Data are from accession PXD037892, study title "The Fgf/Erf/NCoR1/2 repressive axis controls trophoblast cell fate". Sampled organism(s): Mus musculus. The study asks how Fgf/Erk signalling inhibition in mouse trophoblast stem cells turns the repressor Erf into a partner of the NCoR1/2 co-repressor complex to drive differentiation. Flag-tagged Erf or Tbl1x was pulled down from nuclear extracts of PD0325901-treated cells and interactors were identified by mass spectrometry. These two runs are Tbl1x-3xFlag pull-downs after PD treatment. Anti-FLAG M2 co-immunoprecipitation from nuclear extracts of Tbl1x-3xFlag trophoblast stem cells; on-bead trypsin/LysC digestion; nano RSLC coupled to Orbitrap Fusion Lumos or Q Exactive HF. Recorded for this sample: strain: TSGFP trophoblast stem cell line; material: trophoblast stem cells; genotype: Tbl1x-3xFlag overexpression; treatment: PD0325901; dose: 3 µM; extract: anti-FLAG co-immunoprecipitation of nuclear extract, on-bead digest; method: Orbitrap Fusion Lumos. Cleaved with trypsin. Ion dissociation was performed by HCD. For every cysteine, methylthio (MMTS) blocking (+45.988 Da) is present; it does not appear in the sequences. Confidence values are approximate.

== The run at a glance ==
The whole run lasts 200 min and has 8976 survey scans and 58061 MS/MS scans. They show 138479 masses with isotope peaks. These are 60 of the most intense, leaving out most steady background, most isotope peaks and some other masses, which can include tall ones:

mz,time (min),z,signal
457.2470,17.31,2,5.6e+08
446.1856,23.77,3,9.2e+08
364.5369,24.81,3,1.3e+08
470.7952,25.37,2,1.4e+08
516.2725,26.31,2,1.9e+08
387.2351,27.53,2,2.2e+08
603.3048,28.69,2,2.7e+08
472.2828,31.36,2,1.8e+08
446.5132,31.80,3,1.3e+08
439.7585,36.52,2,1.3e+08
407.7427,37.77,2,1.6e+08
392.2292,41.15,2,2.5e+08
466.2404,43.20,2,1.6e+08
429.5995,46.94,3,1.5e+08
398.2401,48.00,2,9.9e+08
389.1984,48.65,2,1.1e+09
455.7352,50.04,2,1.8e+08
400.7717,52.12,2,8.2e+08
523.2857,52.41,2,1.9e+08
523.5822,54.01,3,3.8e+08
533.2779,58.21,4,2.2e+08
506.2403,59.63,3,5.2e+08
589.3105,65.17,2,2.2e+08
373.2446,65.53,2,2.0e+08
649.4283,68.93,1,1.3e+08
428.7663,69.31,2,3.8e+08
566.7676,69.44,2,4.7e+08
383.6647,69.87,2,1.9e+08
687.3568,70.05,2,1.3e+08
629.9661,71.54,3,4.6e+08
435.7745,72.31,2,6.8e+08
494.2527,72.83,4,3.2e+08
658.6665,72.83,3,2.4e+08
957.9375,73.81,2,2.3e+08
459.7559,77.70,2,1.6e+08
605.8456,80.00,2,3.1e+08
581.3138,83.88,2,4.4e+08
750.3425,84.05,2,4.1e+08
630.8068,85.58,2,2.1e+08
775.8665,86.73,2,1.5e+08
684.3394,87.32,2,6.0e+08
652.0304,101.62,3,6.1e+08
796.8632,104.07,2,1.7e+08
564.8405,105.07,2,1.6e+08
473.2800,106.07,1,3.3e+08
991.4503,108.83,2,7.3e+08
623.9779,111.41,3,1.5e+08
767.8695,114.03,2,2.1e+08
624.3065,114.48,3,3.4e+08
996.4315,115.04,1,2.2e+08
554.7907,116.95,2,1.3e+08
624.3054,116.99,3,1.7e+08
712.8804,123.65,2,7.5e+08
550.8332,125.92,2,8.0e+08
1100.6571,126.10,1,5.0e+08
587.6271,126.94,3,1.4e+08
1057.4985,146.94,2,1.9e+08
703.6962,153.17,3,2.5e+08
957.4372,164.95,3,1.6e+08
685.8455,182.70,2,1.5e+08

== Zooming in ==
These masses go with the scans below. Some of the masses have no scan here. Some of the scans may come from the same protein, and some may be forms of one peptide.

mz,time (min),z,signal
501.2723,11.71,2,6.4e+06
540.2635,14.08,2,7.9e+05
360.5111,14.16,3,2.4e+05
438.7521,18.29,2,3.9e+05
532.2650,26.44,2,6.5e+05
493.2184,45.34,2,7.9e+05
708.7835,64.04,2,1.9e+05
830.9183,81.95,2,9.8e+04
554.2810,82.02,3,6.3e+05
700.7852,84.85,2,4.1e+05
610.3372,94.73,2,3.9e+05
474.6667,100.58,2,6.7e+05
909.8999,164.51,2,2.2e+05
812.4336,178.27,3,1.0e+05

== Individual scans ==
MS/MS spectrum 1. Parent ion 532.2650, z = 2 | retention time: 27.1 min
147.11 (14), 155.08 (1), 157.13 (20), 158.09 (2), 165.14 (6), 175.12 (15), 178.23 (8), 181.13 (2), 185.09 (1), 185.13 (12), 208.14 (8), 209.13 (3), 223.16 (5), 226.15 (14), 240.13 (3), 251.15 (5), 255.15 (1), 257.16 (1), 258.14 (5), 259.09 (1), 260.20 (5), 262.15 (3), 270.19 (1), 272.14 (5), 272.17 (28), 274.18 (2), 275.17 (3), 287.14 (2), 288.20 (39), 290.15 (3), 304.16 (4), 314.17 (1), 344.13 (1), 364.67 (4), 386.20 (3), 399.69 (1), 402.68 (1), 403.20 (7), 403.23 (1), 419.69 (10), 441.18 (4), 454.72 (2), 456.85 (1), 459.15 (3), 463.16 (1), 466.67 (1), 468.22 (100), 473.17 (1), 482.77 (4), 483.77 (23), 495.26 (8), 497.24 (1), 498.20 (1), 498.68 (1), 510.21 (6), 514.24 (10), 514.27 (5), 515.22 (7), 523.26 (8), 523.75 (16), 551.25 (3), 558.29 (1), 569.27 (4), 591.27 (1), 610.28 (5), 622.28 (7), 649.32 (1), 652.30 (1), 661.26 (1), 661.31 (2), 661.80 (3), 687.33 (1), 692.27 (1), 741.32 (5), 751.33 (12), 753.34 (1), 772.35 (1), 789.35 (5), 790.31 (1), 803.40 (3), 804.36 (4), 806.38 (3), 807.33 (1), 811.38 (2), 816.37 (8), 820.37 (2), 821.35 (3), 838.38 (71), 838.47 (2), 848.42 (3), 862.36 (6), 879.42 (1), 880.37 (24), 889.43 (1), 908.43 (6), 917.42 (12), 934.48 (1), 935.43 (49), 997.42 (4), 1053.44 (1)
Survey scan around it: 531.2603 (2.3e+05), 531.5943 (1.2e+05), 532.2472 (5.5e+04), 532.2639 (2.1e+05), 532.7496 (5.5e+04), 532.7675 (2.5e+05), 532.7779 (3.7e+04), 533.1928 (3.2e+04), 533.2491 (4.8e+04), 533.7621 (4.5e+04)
Interpretation: KPPMN(+0.98)GYQK
Estimated confidence: 99%
Close rivals: nothing close
From: Nucleolar transcription factor 1 (Ubtf, P25976)
Interpreted peaks: 468.22 = y8 2+, 838.38 = y7, 935.43 = y8, 523.75 = precursor-NH3 2+, 226.15 = b2, 147.11 = y1, 917.42 = b8, 419.69 = y7 2+, 523.26 = precursor-H2O 2+, 495.26 = y4, 208.14 = b2-H2O, 789.35 = b7, 741.32 = y6, 258.14 = y2-NH3, 610.28 = y5, 441.18 = PPMN(+0.98) internal, 569.27 = b5, 821.35 = y7-NH3, 275.17 = y2, 209.13 = b2-NH3, 257.16 = y2-H2O, 692.27 = PMN(+0.98)GYQ internal, 344.13 = PMN(+0.98) internal

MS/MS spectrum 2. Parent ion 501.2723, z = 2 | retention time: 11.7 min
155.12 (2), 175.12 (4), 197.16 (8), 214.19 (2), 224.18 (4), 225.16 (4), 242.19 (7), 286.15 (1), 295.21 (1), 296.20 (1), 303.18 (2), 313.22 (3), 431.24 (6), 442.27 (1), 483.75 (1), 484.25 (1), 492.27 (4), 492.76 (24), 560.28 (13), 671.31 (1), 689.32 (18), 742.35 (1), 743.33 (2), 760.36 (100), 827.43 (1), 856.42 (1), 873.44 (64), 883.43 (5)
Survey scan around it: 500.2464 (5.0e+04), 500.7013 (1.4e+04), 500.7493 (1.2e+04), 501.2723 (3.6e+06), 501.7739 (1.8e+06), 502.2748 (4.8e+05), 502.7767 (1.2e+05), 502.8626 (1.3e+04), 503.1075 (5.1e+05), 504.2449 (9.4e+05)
Interpretation: KLAEEQQR
Estimated confidence: 99%
Close rivals: nothing close
From: Nucleolar transcription factor 1 (Ubtf, P25976)
Interpreted peaks: 760.36 = y6, 873.44 = y7, 492.76 = precursor-NH3 2+, 689.32 = y5, 560.28 = y4, 242.19 = b2, 431.24 = y3, 175.12 = y1, 224.18 = b2-H2O, 225.16 = b2-NH3, 492.27 = precursor-H2O 2+, 313.22 = b3, 743.33 = y6-NH3, 303.18 = y2, 214.19 = a2, 442.27 = b4, 856.42 = y7-NH3, 295.21 = b3-H2O, 296.20 = b3-NH3, 742.35 = y6-H2O, 286.15 = y2-NH3, 671.31 = y5-H2O, 827.43 = b7

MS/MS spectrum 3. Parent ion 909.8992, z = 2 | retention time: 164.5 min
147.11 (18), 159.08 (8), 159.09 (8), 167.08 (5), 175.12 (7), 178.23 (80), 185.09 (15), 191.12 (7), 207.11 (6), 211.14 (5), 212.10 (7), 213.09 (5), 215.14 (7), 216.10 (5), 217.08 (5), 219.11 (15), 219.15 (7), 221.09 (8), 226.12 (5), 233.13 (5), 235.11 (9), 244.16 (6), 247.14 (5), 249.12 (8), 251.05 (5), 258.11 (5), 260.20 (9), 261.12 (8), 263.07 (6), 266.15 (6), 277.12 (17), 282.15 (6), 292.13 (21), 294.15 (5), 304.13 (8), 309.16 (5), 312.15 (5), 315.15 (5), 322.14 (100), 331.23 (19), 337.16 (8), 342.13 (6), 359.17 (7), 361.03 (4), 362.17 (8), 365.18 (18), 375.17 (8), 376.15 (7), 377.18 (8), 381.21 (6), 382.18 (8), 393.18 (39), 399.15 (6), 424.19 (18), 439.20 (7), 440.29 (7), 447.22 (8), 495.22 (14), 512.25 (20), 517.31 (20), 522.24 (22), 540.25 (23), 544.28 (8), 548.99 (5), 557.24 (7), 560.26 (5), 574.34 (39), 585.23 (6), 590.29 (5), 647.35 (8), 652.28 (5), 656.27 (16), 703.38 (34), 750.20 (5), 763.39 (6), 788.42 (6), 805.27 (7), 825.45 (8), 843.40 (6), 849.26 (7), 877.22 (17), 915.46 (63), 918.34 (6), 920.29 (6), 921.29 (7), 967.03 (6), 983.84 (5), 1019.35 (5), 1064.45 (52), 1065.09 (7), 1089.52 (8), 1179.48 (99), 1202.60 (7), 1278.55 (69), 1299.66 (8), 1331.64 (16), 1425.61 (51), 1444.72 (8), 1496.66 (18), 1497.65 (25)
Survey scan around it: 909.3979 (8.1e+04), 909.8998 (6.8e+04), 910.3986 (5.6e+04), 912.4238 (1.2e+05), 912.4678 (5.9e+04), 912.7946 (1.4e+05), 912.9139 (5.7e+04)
Interpretation: TGYAFVDCPDEGWALK with an M+1 precursor
Estimated confidence: 99%
Close rivals: nothing close
From: Insulin-like growth factor 2 mRNA-binding protein 3 (Igf2bp3, Q9CPN8)
Interpreted peaks: 322.14 = b3, 1179.48 = y10, 1278.55 = y11, 915.46 = y8, 1064.45 = y9, 1425.61 = y12, 393.18 = b4, 574.34 = y5, 703.38 = y6, 1497.65 = y13 isotope, 540.25 = b5, 522.24 = b5-H2O, 292.13 = GYA internal, 512.25 = a5, 517.31 = y4, 331.23 = y3, 365.18 = a4, 147.11 = y1, 1496.66 = y13, 656.27 = PDEGWA internal, 219.11 = AF internal, 185.09 = PD-CO internal, 260.20 = y2, 235.11 = YA internal, 159.08 = b2, 159.09 = immonium W, 362.17 = FVD internal, 304.13 = b3-H2O, 382.18 = YAF internal, 375.17 = b4-H2O, 221.09 = GY internal, 219.15 = FV-CO internal, 191.12 = AF-CO internal, 439.20 = GYAF internal, 585.23 = PDEGW internal, 207.11 = YA-CO internal, 399.15 = PDEG internal, 342.13 = PDE internal, 315.15 = GWA internal, 294.15 = a3, 213.09 = PD internal, 247.14 = FV internal

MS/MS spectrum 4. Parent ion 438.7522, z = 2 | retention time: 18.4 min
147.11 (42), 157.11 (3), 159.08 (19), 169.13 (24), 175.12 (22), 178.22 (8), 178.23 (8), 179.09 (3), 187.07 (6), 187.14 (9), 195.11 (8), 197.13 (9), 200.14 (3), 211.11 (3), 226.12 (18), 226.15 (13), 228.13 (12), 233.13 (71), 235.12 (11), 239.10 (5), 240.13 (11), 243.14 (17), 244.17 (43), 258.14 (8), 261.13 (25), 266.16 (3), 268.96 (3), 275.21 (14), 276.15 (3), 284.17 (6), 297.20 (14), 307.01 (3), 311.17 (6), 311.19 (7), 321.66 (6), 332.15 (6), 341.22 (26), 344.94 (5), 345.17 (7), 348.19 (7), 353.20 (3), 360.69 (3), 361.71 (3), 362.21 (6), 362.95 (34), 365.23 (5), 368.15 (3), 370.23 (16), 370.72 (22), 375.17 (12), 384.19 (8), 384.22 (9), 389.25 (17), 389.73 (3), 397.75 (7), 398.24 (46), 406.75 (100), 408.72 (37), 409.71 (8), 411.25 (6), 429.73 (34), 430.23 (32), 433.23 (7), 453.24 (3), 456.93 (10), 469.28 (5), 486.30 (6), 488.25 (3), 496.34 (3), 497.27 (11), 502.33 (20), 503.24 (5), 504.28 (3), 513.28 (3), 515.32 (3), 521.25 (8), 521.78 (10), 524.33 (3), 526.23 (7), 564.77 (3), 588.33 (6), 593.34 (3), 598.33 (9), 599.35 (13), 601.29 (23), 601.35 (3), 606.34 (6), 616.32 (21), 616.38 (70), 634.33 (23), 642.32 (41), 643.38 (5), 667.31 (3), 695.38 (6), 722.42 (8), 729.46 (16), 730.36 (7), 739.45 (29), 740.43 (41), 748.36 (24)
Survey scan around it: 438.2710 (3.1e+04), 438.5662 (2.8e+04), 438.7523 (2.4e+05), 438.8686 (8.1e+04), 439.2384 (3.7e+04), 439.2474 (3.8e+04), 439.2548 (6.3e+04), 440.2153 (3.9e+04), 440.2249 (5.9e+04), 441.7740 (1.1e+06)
Interpretation: M(+15.99)LNINKK
Estimated confidence: 99%
Close rivals: nothing close
From: Nucleolar transcription factor 1 (Ubtf, P25976)
Interpreted peaks: 406.75 = precursor-CH4SO 2+, 233.13 = a2, 616.38 = y5, 147.11 = y1, 341.22 = LNI internal, 261.13 = b2, 502.33 = y4, 389.25 = y3, 729.46 = y6, 275.21 = y2, 599.35 = y5-NH3, 375.17 = b3, 197.13 = b2-CH4SO, 311.17 = b3-CH4SO, 365.23 = y6 2+, 488.25 = b4

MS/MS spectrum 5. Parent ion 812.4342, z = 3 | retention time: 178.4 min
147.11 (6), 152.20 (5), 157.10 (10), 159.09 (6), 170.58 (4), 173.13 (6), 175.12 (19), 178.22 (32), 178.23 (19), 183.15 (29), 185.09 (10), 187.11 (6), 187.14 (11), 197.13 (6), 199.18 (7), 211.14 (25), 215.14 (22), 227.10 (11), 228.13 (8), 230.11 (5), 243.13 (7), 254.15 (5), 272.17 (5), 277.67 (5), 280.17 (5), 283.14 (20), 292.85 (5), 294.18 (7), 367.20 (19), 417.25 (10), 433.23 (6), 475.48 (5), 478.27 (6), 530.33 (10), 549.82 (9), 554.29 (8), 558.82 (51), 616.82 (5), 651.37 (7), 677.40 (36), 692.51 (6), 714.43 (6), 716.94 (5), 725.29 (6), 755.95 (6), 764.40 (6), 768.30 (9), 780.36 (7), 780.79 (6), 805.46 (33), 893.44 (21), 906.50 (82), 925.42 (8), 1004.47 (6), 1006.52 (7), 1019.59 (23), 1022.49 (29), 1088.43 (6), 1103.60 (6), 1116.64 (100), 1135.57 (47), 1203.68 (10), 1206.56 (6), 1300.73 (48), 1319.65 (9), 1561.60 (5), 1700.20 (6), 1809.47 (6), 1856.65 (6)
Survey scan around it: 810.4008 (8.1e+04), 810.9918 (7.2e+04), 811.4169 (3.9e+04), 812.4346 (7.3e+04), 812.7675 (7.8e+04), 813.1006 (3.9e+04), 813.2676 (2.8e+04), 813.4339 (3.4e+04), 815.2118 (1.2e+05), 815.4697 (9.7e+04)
Interpretation: LPFDKYELEPSPLTQFILER
Estimated confidence: 99%
Close rivals: nothing close
From: Integrator complex subunit 6 (Ints6, Q6PCM2)
Interpreted peaks: 1116.64 = y9, 906.50 = y7, 558.82 = y9 2+, 1300.73 = y11, 1135.57 = b9, 677.40 = y5, 805.46 = y6, 183.15 = a2, 211.14 = b2, 1019.59 = y8, 215.14 = LT internal, 893.44 = b7, 175.12 = y1, 187.14 = LT-CO internal, 227.10 = EP internal, 157.10 = PS-CO internal, 1203.68 = y10, 530.33 = y4, 185.09 = PS internal, 417.25 = y3, 549.82 = y9-H2O 2+, 1319.65 = b11, 780.36 = PFDKYE internal, 1006.52 = b8, 243.13 = EL internal, 764.40 = b6, 197.13 = LT-H2O internal, 616.82 = b10 2+, 230.11 = TQ internal

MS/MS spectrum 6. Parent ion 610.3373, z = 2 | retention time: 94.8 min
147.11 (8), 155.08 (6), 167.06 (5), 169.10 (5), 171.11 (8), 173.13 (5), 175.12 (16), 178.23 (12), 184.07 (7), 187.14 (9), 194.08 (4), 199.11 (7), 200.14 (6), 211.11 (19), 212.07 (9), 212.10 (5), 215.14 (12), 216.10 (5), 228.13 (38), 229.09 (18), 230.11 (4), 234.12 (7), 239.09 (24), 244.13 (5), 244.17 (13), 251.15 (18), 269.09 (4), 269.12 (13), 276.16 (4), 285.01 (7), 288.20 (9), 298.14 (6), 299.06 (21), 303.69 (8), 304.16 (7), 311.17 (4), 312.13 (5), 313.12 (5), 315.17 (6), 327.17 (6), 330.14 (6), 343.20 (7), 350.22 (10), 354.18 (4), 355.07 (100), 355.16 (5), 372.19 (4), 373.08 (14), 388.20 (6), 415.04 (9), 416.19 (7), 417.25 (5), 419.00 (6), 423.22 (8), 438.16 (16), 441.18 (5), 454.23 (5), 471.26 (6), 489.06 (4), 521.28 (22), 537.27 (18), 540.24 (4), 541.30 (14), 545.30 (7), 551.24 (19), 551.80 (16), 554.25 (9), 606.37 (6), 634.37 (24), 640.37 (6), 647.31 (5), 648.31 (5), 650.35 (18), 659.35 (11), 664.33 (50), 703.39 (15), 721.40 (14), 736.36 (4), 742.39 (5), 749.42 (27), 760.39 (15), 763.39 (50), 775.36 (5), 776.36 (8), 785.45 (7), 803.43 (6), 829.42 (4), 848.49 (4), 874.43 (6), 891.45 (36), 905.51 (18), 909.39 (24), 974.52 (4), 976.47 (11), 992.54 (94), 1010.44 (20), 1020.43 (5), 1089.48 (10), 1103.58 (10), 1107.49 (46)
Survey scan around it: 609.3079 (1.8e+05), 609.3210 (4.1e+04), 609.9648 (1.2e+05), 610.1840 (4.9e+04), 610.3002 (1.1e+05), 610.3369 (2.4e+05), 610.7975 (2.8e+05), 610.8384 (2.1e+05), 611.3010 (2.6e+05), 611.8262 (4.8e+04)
Interpretation: VQSGVVINFEK
Estimated confidence: 99%
Close rivals: nothing close
From: Integrator complex subunit 6 (Ints6, Q6PCM2) (or a close relative)
Interpreted peaks: 992.54 = y9, 228.13 = b2, 749.42 = y6, 211.11 = b2-NH3, 650.35 = y5, 905.51 = y8, 537.27 = y4, 551.80 = y10-H2O 2+, 1103.58 = y10-NH3, 147.11 = y1, 423.22 = y3, 343.20 = SGVV internal, 315.17 = b3, 200.14 = a2, 471.26 = b5, 298.14 = b3-NH3, 454.23 = b5-NH3, 244.13 = SGV internal, 355.16 = b4-NH3, 974.52 = y9-H2O, 372.19 = b4, 354.18 = b4-H2O, 276.16 = y2, 848.49 = y7

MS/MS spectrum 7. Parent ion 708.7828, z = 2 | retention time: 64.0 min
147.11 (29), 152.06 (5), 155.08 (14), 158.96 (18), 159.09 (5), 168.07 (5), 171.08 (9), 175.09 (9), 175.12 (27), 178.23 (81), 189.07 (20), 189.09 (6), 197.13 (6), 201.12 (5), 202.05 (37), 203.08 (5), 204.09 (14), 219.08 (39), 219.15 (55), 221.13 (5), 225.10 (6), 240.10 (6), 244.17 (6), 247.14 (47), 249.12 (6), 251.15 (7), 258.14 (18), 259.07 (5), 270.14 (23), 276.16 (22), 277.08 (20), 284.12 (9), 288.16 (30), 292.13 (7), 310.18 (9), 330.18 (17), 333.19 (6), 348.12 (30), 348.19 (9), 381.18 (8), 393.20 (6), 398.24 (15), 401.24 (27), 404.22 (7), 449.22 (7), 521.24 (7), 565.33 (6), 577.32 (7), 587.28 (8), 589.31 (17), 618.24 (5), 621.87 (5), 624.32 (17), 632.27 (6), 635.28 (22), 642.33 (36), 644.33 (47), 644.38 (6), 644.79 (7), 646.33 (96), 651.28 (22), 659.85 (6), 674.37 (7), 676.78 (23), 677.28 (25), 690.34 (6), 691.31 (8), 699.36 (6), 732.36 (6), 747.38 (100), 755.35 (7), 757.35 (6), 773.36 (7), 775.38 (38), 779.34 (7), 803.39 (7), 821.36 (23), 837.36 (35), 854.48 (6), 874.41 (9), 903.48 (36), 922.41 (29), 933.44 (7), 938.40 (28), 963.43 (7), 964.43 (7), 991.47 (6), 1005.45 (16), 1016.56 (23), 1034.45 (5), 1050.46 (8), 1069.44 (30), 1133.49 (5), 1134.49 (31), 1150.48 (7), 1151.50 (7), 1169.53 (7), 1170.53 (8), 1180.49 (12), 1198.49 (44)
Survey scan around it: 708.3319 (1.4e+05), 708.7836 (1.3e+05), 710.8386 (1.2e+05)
Interpretation: AM(+15.99)EM(+15.99)TWNNMEK
Estimated confidence: 85%
Close rivals: AM(+15.99)EMTWNNM(+15.99)EK - 15%
From: Nucleolar transcription factor 1 (Ubtf, P25976)
Interpreted peaks under the best match: 1198.49 = y9, 219.08 = b2, 1134.49 = y9-CH4SO, 1069.44 = y8, 348.12 = b3, 147.11 = y1, 922.41 = y7, 677.28 = precursor-CH4SO 2+ isotope, 676.78 = precursor-CH4SO 2+, 821.36 = y6, 635.28 = y5, 276.16 = y2, 258.14 = y2-H2O, 1005.45 = y8-CH4SO, 155.08 = b2-CH4SO, 1180.49 = y9-H2O, 284.12 = b3-CH4SO, 521.24 = y4, 159.09 = immonium W
Another precursor seems to contribute: SSILIKPSESVEK, charge 2, m/z 708.90; its peaks: 288.16 = b3, 401.24 = b4, 775.38 = y7, 903.48 = y8, 1016.56 = y9

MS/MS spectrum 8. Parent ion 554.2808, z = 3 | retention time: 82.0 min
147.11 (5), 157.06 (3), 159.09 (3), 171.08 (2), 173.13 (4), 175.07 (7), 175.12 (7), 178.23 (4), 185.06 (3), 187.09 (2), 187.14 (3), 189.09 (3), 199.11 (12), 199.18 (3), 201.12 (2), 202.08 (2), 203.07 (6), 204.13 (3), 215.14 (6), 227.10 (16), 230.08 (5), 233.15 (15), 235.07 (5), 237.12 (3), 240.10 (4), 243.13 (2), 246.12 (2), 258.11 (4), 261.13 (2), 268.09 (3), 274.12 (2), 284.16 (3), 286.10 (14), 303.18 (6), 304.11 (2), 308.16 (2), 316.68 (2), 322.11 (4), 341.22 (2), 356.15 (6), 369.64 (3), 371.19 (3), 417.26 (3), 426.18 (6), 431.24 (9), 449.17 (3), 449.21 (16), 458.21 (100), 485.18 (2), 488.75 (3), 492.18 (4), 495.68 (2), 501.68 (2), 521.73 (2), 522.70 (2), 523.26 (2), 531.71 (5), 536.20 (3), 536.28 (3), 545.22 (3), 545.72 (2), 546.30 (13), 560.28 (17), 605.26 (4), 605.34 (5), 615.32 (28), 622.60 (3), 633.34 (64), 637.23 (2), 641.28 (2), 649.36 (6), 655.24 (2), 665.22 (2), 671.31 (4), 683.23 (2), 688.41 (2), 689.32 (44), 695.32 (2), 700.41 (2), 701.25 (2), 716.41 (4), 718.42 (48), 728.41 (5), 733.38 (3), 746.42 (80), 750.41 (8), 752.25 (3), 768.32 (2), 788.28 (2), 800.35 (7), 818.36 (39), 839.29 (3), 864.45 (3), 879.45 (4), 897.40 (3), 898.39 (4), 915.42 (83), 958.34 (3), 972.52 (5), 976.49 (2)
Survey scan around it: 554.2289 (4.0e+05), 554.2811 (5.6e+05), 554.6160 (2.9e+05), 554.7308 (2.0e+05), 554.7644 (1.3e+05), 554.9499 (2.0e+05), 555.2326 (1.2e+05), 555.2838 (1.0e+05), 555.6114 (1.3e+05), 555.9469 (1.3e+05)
Interpretation: RFLESLPEEEQQR
Estimated confidence: 99%
Close rivals: nothing close
From: Nucleolar transcription factor 1 (Ubtf, P25976)
Interpreted peaks: 458.21 = y7 2+, 915.42 = y7, 746.42 = b6, 633.34 = b5, 718.42 = a6, 689.32 = y5, 818.36 = y6, 615.32 = b5-H2O, 560.28 = y4, 227.10 = PE internal, 449.21 = y7-H2O 2+, 546.30 = b4, 199.11 = PE-CO internal, 431.24 = y3, 175.12 = y1, 800.35 = y6-H2O, 356.15 = PEE internal, 303.18 = y2, 215.14 = LE-CO internal, 972.52 = b8, 605.34 = a5, 728.41 = b6-H2O, 898.39 = y7-NH3, 173.13 = SL-CO internal, 671.31 = y5-H2O, 240.10 = EQ-H2O internal, 258.11 = EQ internal, 897.40 = y7-H2O, 417.26 = b3, 308.16 = b5-H2O 2+, 243.13 = LE internal, 201.12 = SL internal

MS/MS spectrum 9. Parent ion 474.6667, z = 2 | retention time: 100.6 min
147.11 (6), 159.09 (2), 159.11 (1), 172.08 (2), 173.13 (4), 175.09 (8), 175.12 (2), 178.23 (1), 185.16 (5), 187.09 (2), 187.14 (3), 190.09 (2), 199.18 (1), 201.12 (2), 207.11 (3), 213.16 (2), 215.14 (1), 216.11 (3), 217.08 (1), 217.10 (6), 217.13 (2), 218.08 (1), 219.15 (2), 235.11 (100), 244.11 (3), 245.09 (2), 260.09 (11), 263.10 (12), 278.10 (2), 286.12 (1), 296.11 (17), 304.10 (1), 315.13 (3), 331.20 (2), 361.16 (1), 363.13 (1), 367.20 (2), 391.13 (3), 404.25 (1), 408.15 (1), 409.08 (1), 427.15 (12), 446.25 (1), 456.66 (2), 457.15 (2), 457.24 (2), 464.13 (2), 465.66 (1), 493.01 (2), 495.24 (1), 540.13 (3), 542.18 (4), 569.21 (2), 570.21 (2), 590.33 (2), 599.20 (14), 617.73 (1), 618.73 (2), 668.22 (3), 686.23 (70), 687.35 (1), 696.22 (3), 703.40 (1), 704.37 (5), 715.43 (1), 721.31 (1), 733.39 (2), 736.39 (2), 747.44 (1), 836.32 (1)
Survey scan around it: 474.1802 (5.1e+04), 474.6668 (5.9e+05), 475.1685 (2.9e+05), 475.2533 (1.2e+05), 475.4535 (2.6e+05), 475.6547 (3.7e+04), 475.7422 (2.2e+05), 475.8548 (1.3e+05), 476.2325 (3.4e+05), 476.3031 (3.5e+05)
Interpretation: DFSGDMCK
Estimated confidence: 99%
Close rivals: nothing close
From: Nucleolar transcription factor 1 (Ubtf, P25976)
Interpreted peaks: 235.11 = a2, 686.23 = y6, 296.11 = y2, 599.20 = y5, 263.10 = b2, 427.15 = y3, 260.09 = SGD internal, 147.11 = y1, 542.18 = y4, 668.22 = y6-H2O, 391.13 = SGDM internal, 278.10 = y2-H2O, 245.09 = b2-H2O, 304.10 = GDM internal, 408.15 = y7-H2O 2+, 465.66 = precursor-H2O 2+

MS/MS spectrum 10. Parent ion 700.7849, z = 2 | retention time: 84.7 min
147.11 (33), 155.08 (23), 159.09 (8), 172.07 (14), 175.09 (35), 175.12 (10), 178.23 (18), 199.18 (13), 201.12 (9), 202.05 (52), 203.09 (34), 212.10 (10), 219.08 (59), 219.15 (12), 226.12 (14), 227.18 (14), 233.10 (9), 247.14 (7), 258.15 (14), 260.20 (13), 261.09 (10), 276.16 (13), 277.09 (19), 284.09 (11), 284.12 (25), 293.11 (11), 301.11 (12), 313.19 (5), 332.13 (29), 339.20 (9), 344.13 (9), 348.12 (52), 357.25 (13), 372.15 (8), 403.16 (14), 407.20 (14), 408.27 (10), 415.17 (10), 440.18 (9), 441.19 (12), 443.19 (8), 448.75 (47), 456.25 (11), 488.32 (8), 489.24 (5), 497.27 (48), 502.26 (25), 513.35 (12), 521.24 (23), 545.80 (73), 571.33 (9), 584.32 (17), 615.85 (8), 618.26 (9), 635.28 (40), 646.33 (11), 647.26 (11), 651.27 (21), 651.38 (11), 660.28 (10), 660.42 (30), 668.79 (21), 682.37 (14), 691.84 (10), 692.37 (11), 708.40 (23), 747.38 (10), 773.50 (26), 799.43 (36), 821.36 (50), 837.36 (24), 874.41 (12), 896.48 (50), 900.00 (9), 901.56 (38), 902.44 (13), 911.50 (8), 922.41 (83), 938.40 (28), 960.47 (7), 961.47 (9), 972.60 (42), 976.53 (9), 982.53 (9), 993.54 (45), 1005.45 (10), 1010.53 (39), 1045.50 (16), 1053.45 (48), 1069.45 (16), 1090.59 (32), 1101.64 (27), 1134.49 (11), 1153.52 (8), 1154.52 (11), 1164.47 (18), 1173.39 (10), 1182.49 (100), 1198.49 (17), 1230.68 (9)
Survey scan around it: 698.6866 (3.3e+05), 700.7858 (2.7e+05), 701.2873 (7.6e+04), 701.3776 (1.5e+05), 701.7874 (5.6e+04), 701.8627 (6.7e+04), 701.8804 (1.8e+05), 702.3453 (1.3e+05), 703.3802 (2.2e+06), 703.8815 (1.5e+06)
Compared with scan 7, this peptide measures about 16.00 Da lighter. Recurring here: scan 7's b2, b3, y1, y2, y4, y5, y6 and y7. Moved by the same mass: that scan's y8 to 1053.45, y9 to 1182.49.
Interpretation: AM(+15.99)EMTWNNMEK
Estimated confidence: 99%
Close rivals: nothing close
From: Nucleolar transcription factor 1 (Ubtf, P25976)
Interpreted peaks: 1182.49 = y9, 922.41 = y7, 219.08 = b2, 348.12 = b3, 821.36 = y6, 1053.45 = y8, 635.28 = y5, 147.11 = y1, 284.12 = b3-CH4SO, 521.24 = y4, 155.08 = b2-CH4SO, 668.79 = precursor-CH4SO 2+, 1164.47 = y9-H2O, 258.15 = y2-H2O, 407.20 = y3, 276.16 = y2, 415.17 = b4-CH4SO, 618.26 = y5-NH3, 159.09 = immonium W

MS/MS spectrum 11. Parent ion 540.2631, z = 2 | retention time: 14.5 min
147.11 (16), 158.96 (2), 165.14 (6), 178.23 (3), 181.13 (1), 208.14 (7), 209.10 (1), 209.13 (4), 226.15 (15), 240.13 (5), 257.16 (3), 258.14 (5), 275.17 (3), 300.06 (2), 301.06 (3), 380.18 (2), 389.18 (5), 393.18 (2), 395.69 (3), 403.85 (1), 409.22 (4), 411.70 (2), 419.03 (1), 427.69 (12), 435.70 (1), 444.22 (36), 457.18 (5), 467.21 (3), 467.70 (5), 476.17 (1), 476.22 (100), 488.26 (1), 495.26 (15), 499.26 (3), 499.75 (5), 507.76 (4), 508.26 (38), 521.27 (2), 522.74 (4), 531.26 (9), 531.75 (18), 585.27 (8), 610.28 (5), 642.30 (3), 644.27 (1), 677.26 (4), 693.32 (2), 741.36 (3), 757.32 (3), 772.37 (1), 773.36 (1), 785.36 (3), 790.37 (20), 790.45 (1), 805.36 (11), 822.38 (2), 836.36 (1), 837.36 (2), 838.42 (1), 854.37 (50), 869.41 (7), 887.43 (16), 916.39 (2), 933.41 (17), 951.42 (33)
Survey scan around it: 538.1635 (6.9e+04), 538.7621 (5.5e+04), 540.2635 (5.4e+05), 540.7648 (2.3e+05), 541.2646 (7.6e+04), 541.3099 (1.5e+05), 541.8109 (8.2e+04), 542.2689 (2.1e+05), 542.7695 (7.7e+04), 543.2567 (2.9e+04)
Relative to scan 1, the neutral mass is about 16.00 Da heavier. The peaks in common include scan 1's b2, y1, y2, y4 and y5. Shifted by that mass: that scan's b5 to 585.27, b7 to 805.36, b8 to 933.41, y6 to 757.32, y7 to 854.37.
Interpretation: KPPM(+15.99)N(+0.98)GYQK
Estimated confidence: 98%
Close rivals: nothing close
From: Nucleolar transcription factor 1 (Ubtf, P25976)
Interpreted peaks: 476.22 = y8 2+, 854.37 = y7, 508.26 = precursor-CH4SO 2+, 444.22 = y8-CH4SO 2+, 951.42 = y8, 790.37 = y7-CH4SO, 531.75 = precursor-NH3 2+, 933.41 = b8, 887.43 = y8-CH4SO, 147.11 = y1, 226.15 = b2, 495.26 = y4, 427.69 = y7 2+, 805.36 = b7, 531.26 = precursor-H2O 2+, 585.27 = b5, 869.41 = b8-CH4SO, 208.14 = b2-H2O, 610.28 = y5, 467.70 = y8-NH3 2+, 258.14 = y2-NH3, 457.18 = PPM(+15.99)N(+0.98) internal, 677.26 = PPM(+15.99)N(+0.98)GY internal, 209.13 = b2-NH3, 275.17 = y2, 257.16 = y2-H2O, 741.36 = b7-CH4SO, 467.21 = b8 2+, 395.69 = y7-CH4SO 2+, 642.30 = b6, 757.32 = y6, 521.27 = b5-CH4SO, 916.39 = b8-NH3, 693.32 = y6-CH4SO

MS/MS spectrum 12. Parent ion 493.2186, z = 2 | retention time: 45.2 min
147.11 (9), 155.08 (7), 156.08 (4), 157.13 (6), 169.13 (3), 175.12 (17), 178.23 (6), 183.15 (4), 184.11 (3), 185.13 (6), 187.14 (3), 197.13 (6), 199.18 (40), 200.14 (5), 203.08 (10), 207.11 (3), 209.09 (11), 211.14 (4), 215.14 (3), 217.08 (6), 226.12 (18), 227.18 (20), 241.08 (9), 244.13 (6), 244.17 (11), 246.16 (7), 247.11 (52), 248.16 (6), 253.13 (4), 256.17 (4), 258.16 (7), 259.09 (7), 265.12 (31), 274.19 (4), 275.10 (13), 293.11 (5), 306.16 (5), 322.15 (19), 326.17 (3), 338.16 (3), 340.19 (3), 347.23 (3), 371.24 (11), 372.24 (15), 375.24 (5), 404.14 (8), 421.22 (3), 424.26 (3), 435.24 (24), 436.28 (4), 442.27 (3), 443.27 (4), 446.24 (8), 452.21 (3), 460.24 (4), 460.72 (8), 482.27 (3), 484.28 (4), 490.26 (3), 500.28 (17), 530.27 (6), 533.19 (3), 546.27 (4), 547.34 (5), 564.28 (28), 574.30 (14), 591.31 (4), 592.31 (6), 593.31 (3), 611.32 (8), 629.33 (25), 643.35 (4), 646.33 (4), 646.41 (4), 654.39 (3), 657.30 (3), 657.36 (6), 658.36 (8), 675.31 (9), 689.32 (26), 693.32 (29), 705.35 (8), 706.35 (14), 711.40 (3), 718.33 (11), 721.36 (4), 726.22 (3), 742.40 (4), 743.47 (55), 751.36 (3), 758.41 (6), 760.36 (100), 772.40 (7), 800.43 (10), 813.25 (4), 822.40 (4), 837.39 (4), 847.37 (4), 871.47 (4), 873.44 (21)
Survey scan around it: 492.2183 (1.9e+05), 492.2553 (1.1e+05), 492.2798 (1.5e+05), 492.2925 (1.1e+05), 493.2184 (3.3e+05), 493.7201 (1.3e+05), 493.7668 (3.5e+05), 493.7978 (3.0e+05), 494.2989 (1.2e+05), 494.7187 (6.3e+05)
Interpretation: EYEEIM(+15.99)R
Estimated confidence: 98%
Close rivals: nothing close
From: Nucleolar transcription factor 1 (Ubtf, P25976)
Interpreted peaks: 265.12 = a2, 693.32 = y5, 564.28 = y4, 629.33 = y5-CH4SO, 435.24 = y3, 322.15 = y2, 500.28 = y4-CH4SO, 175.12 = y1, 275.10 = b2-H2O, 371.24 = y3-CH4SO, 675.31 = y5-H2O, 404.14 = b3-H2O, 258.16 = y2-CH4SO, 293.11 = b2, 546.27 = y4-H2O, 338.16 = y5-H2O 2+, 533.19 = b4-H2O
Another precursor seems to contribute: LLADQAEAR, charge 2, m/z 493.77; its peaks: 227.18 = b2, 246.16 = y2, 446.24 = y4, 574.30 = y5, 689.32 = y6, 760.36 = y7, 873.44 = y8

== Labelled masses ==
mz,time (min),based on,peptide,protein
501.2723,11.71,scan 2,KLAEEQQR,Ubtf
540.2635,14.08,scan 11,KPPM(+15.99)N(+0.98)GYQK,Ubtf
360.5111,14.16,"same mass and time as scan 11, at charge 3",KPPM(+15.99)N(+0.98)GYQK,Ubtf
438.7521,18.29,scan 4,M(+15.99)LNINKK,Ubtf
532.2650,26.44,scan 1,KPPMN(+0.98)GYQK,Ubtf
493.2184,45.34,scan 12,EYEEIM(+15.99)R,Ubtf
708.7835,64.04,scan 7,AM(+15.99)EM(+15.99)TWNNMEK (site uncertain),Ubtf
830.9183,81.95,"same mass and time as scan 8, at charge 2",RFLESLPEEEQQR,Ubtf
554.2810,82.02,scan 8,RFLESLPEEEQQR,Ubtf
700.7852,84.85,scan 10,AM(+15.99)EMTWNNMEK,Ubtf
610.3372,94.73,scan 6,VQSGVVINFEK,Ints6 (or a close relative)
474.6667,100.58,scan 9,DFSGDMCK,Ubtf
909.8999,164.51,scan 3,TGYAFVDCPDEGWALK with an M+1 precursor,Igf2bp3
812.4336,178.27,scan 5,LPFDKYELEPSPLTQFILER,Ints6

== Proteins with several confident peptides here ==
- Scans 1, 2, 4, 7, 8, 9, 10, 11 and 12: 7 peptides of Nucleolar transcription factor 1 (Ubtf, P25976). These scans cover residues 62-69, 255-261, 360-372, 379-385, 514-524, 569-577 and 617-624 of its 765 residues.
- Scans 5 and 6: 2 peptides of Integrator complex subunit 6 (Ints6, Q6PCM2). These scans cover residues 227-237 and 322-341 of its 883 residues. 1 of the peptides could also come from a close relative.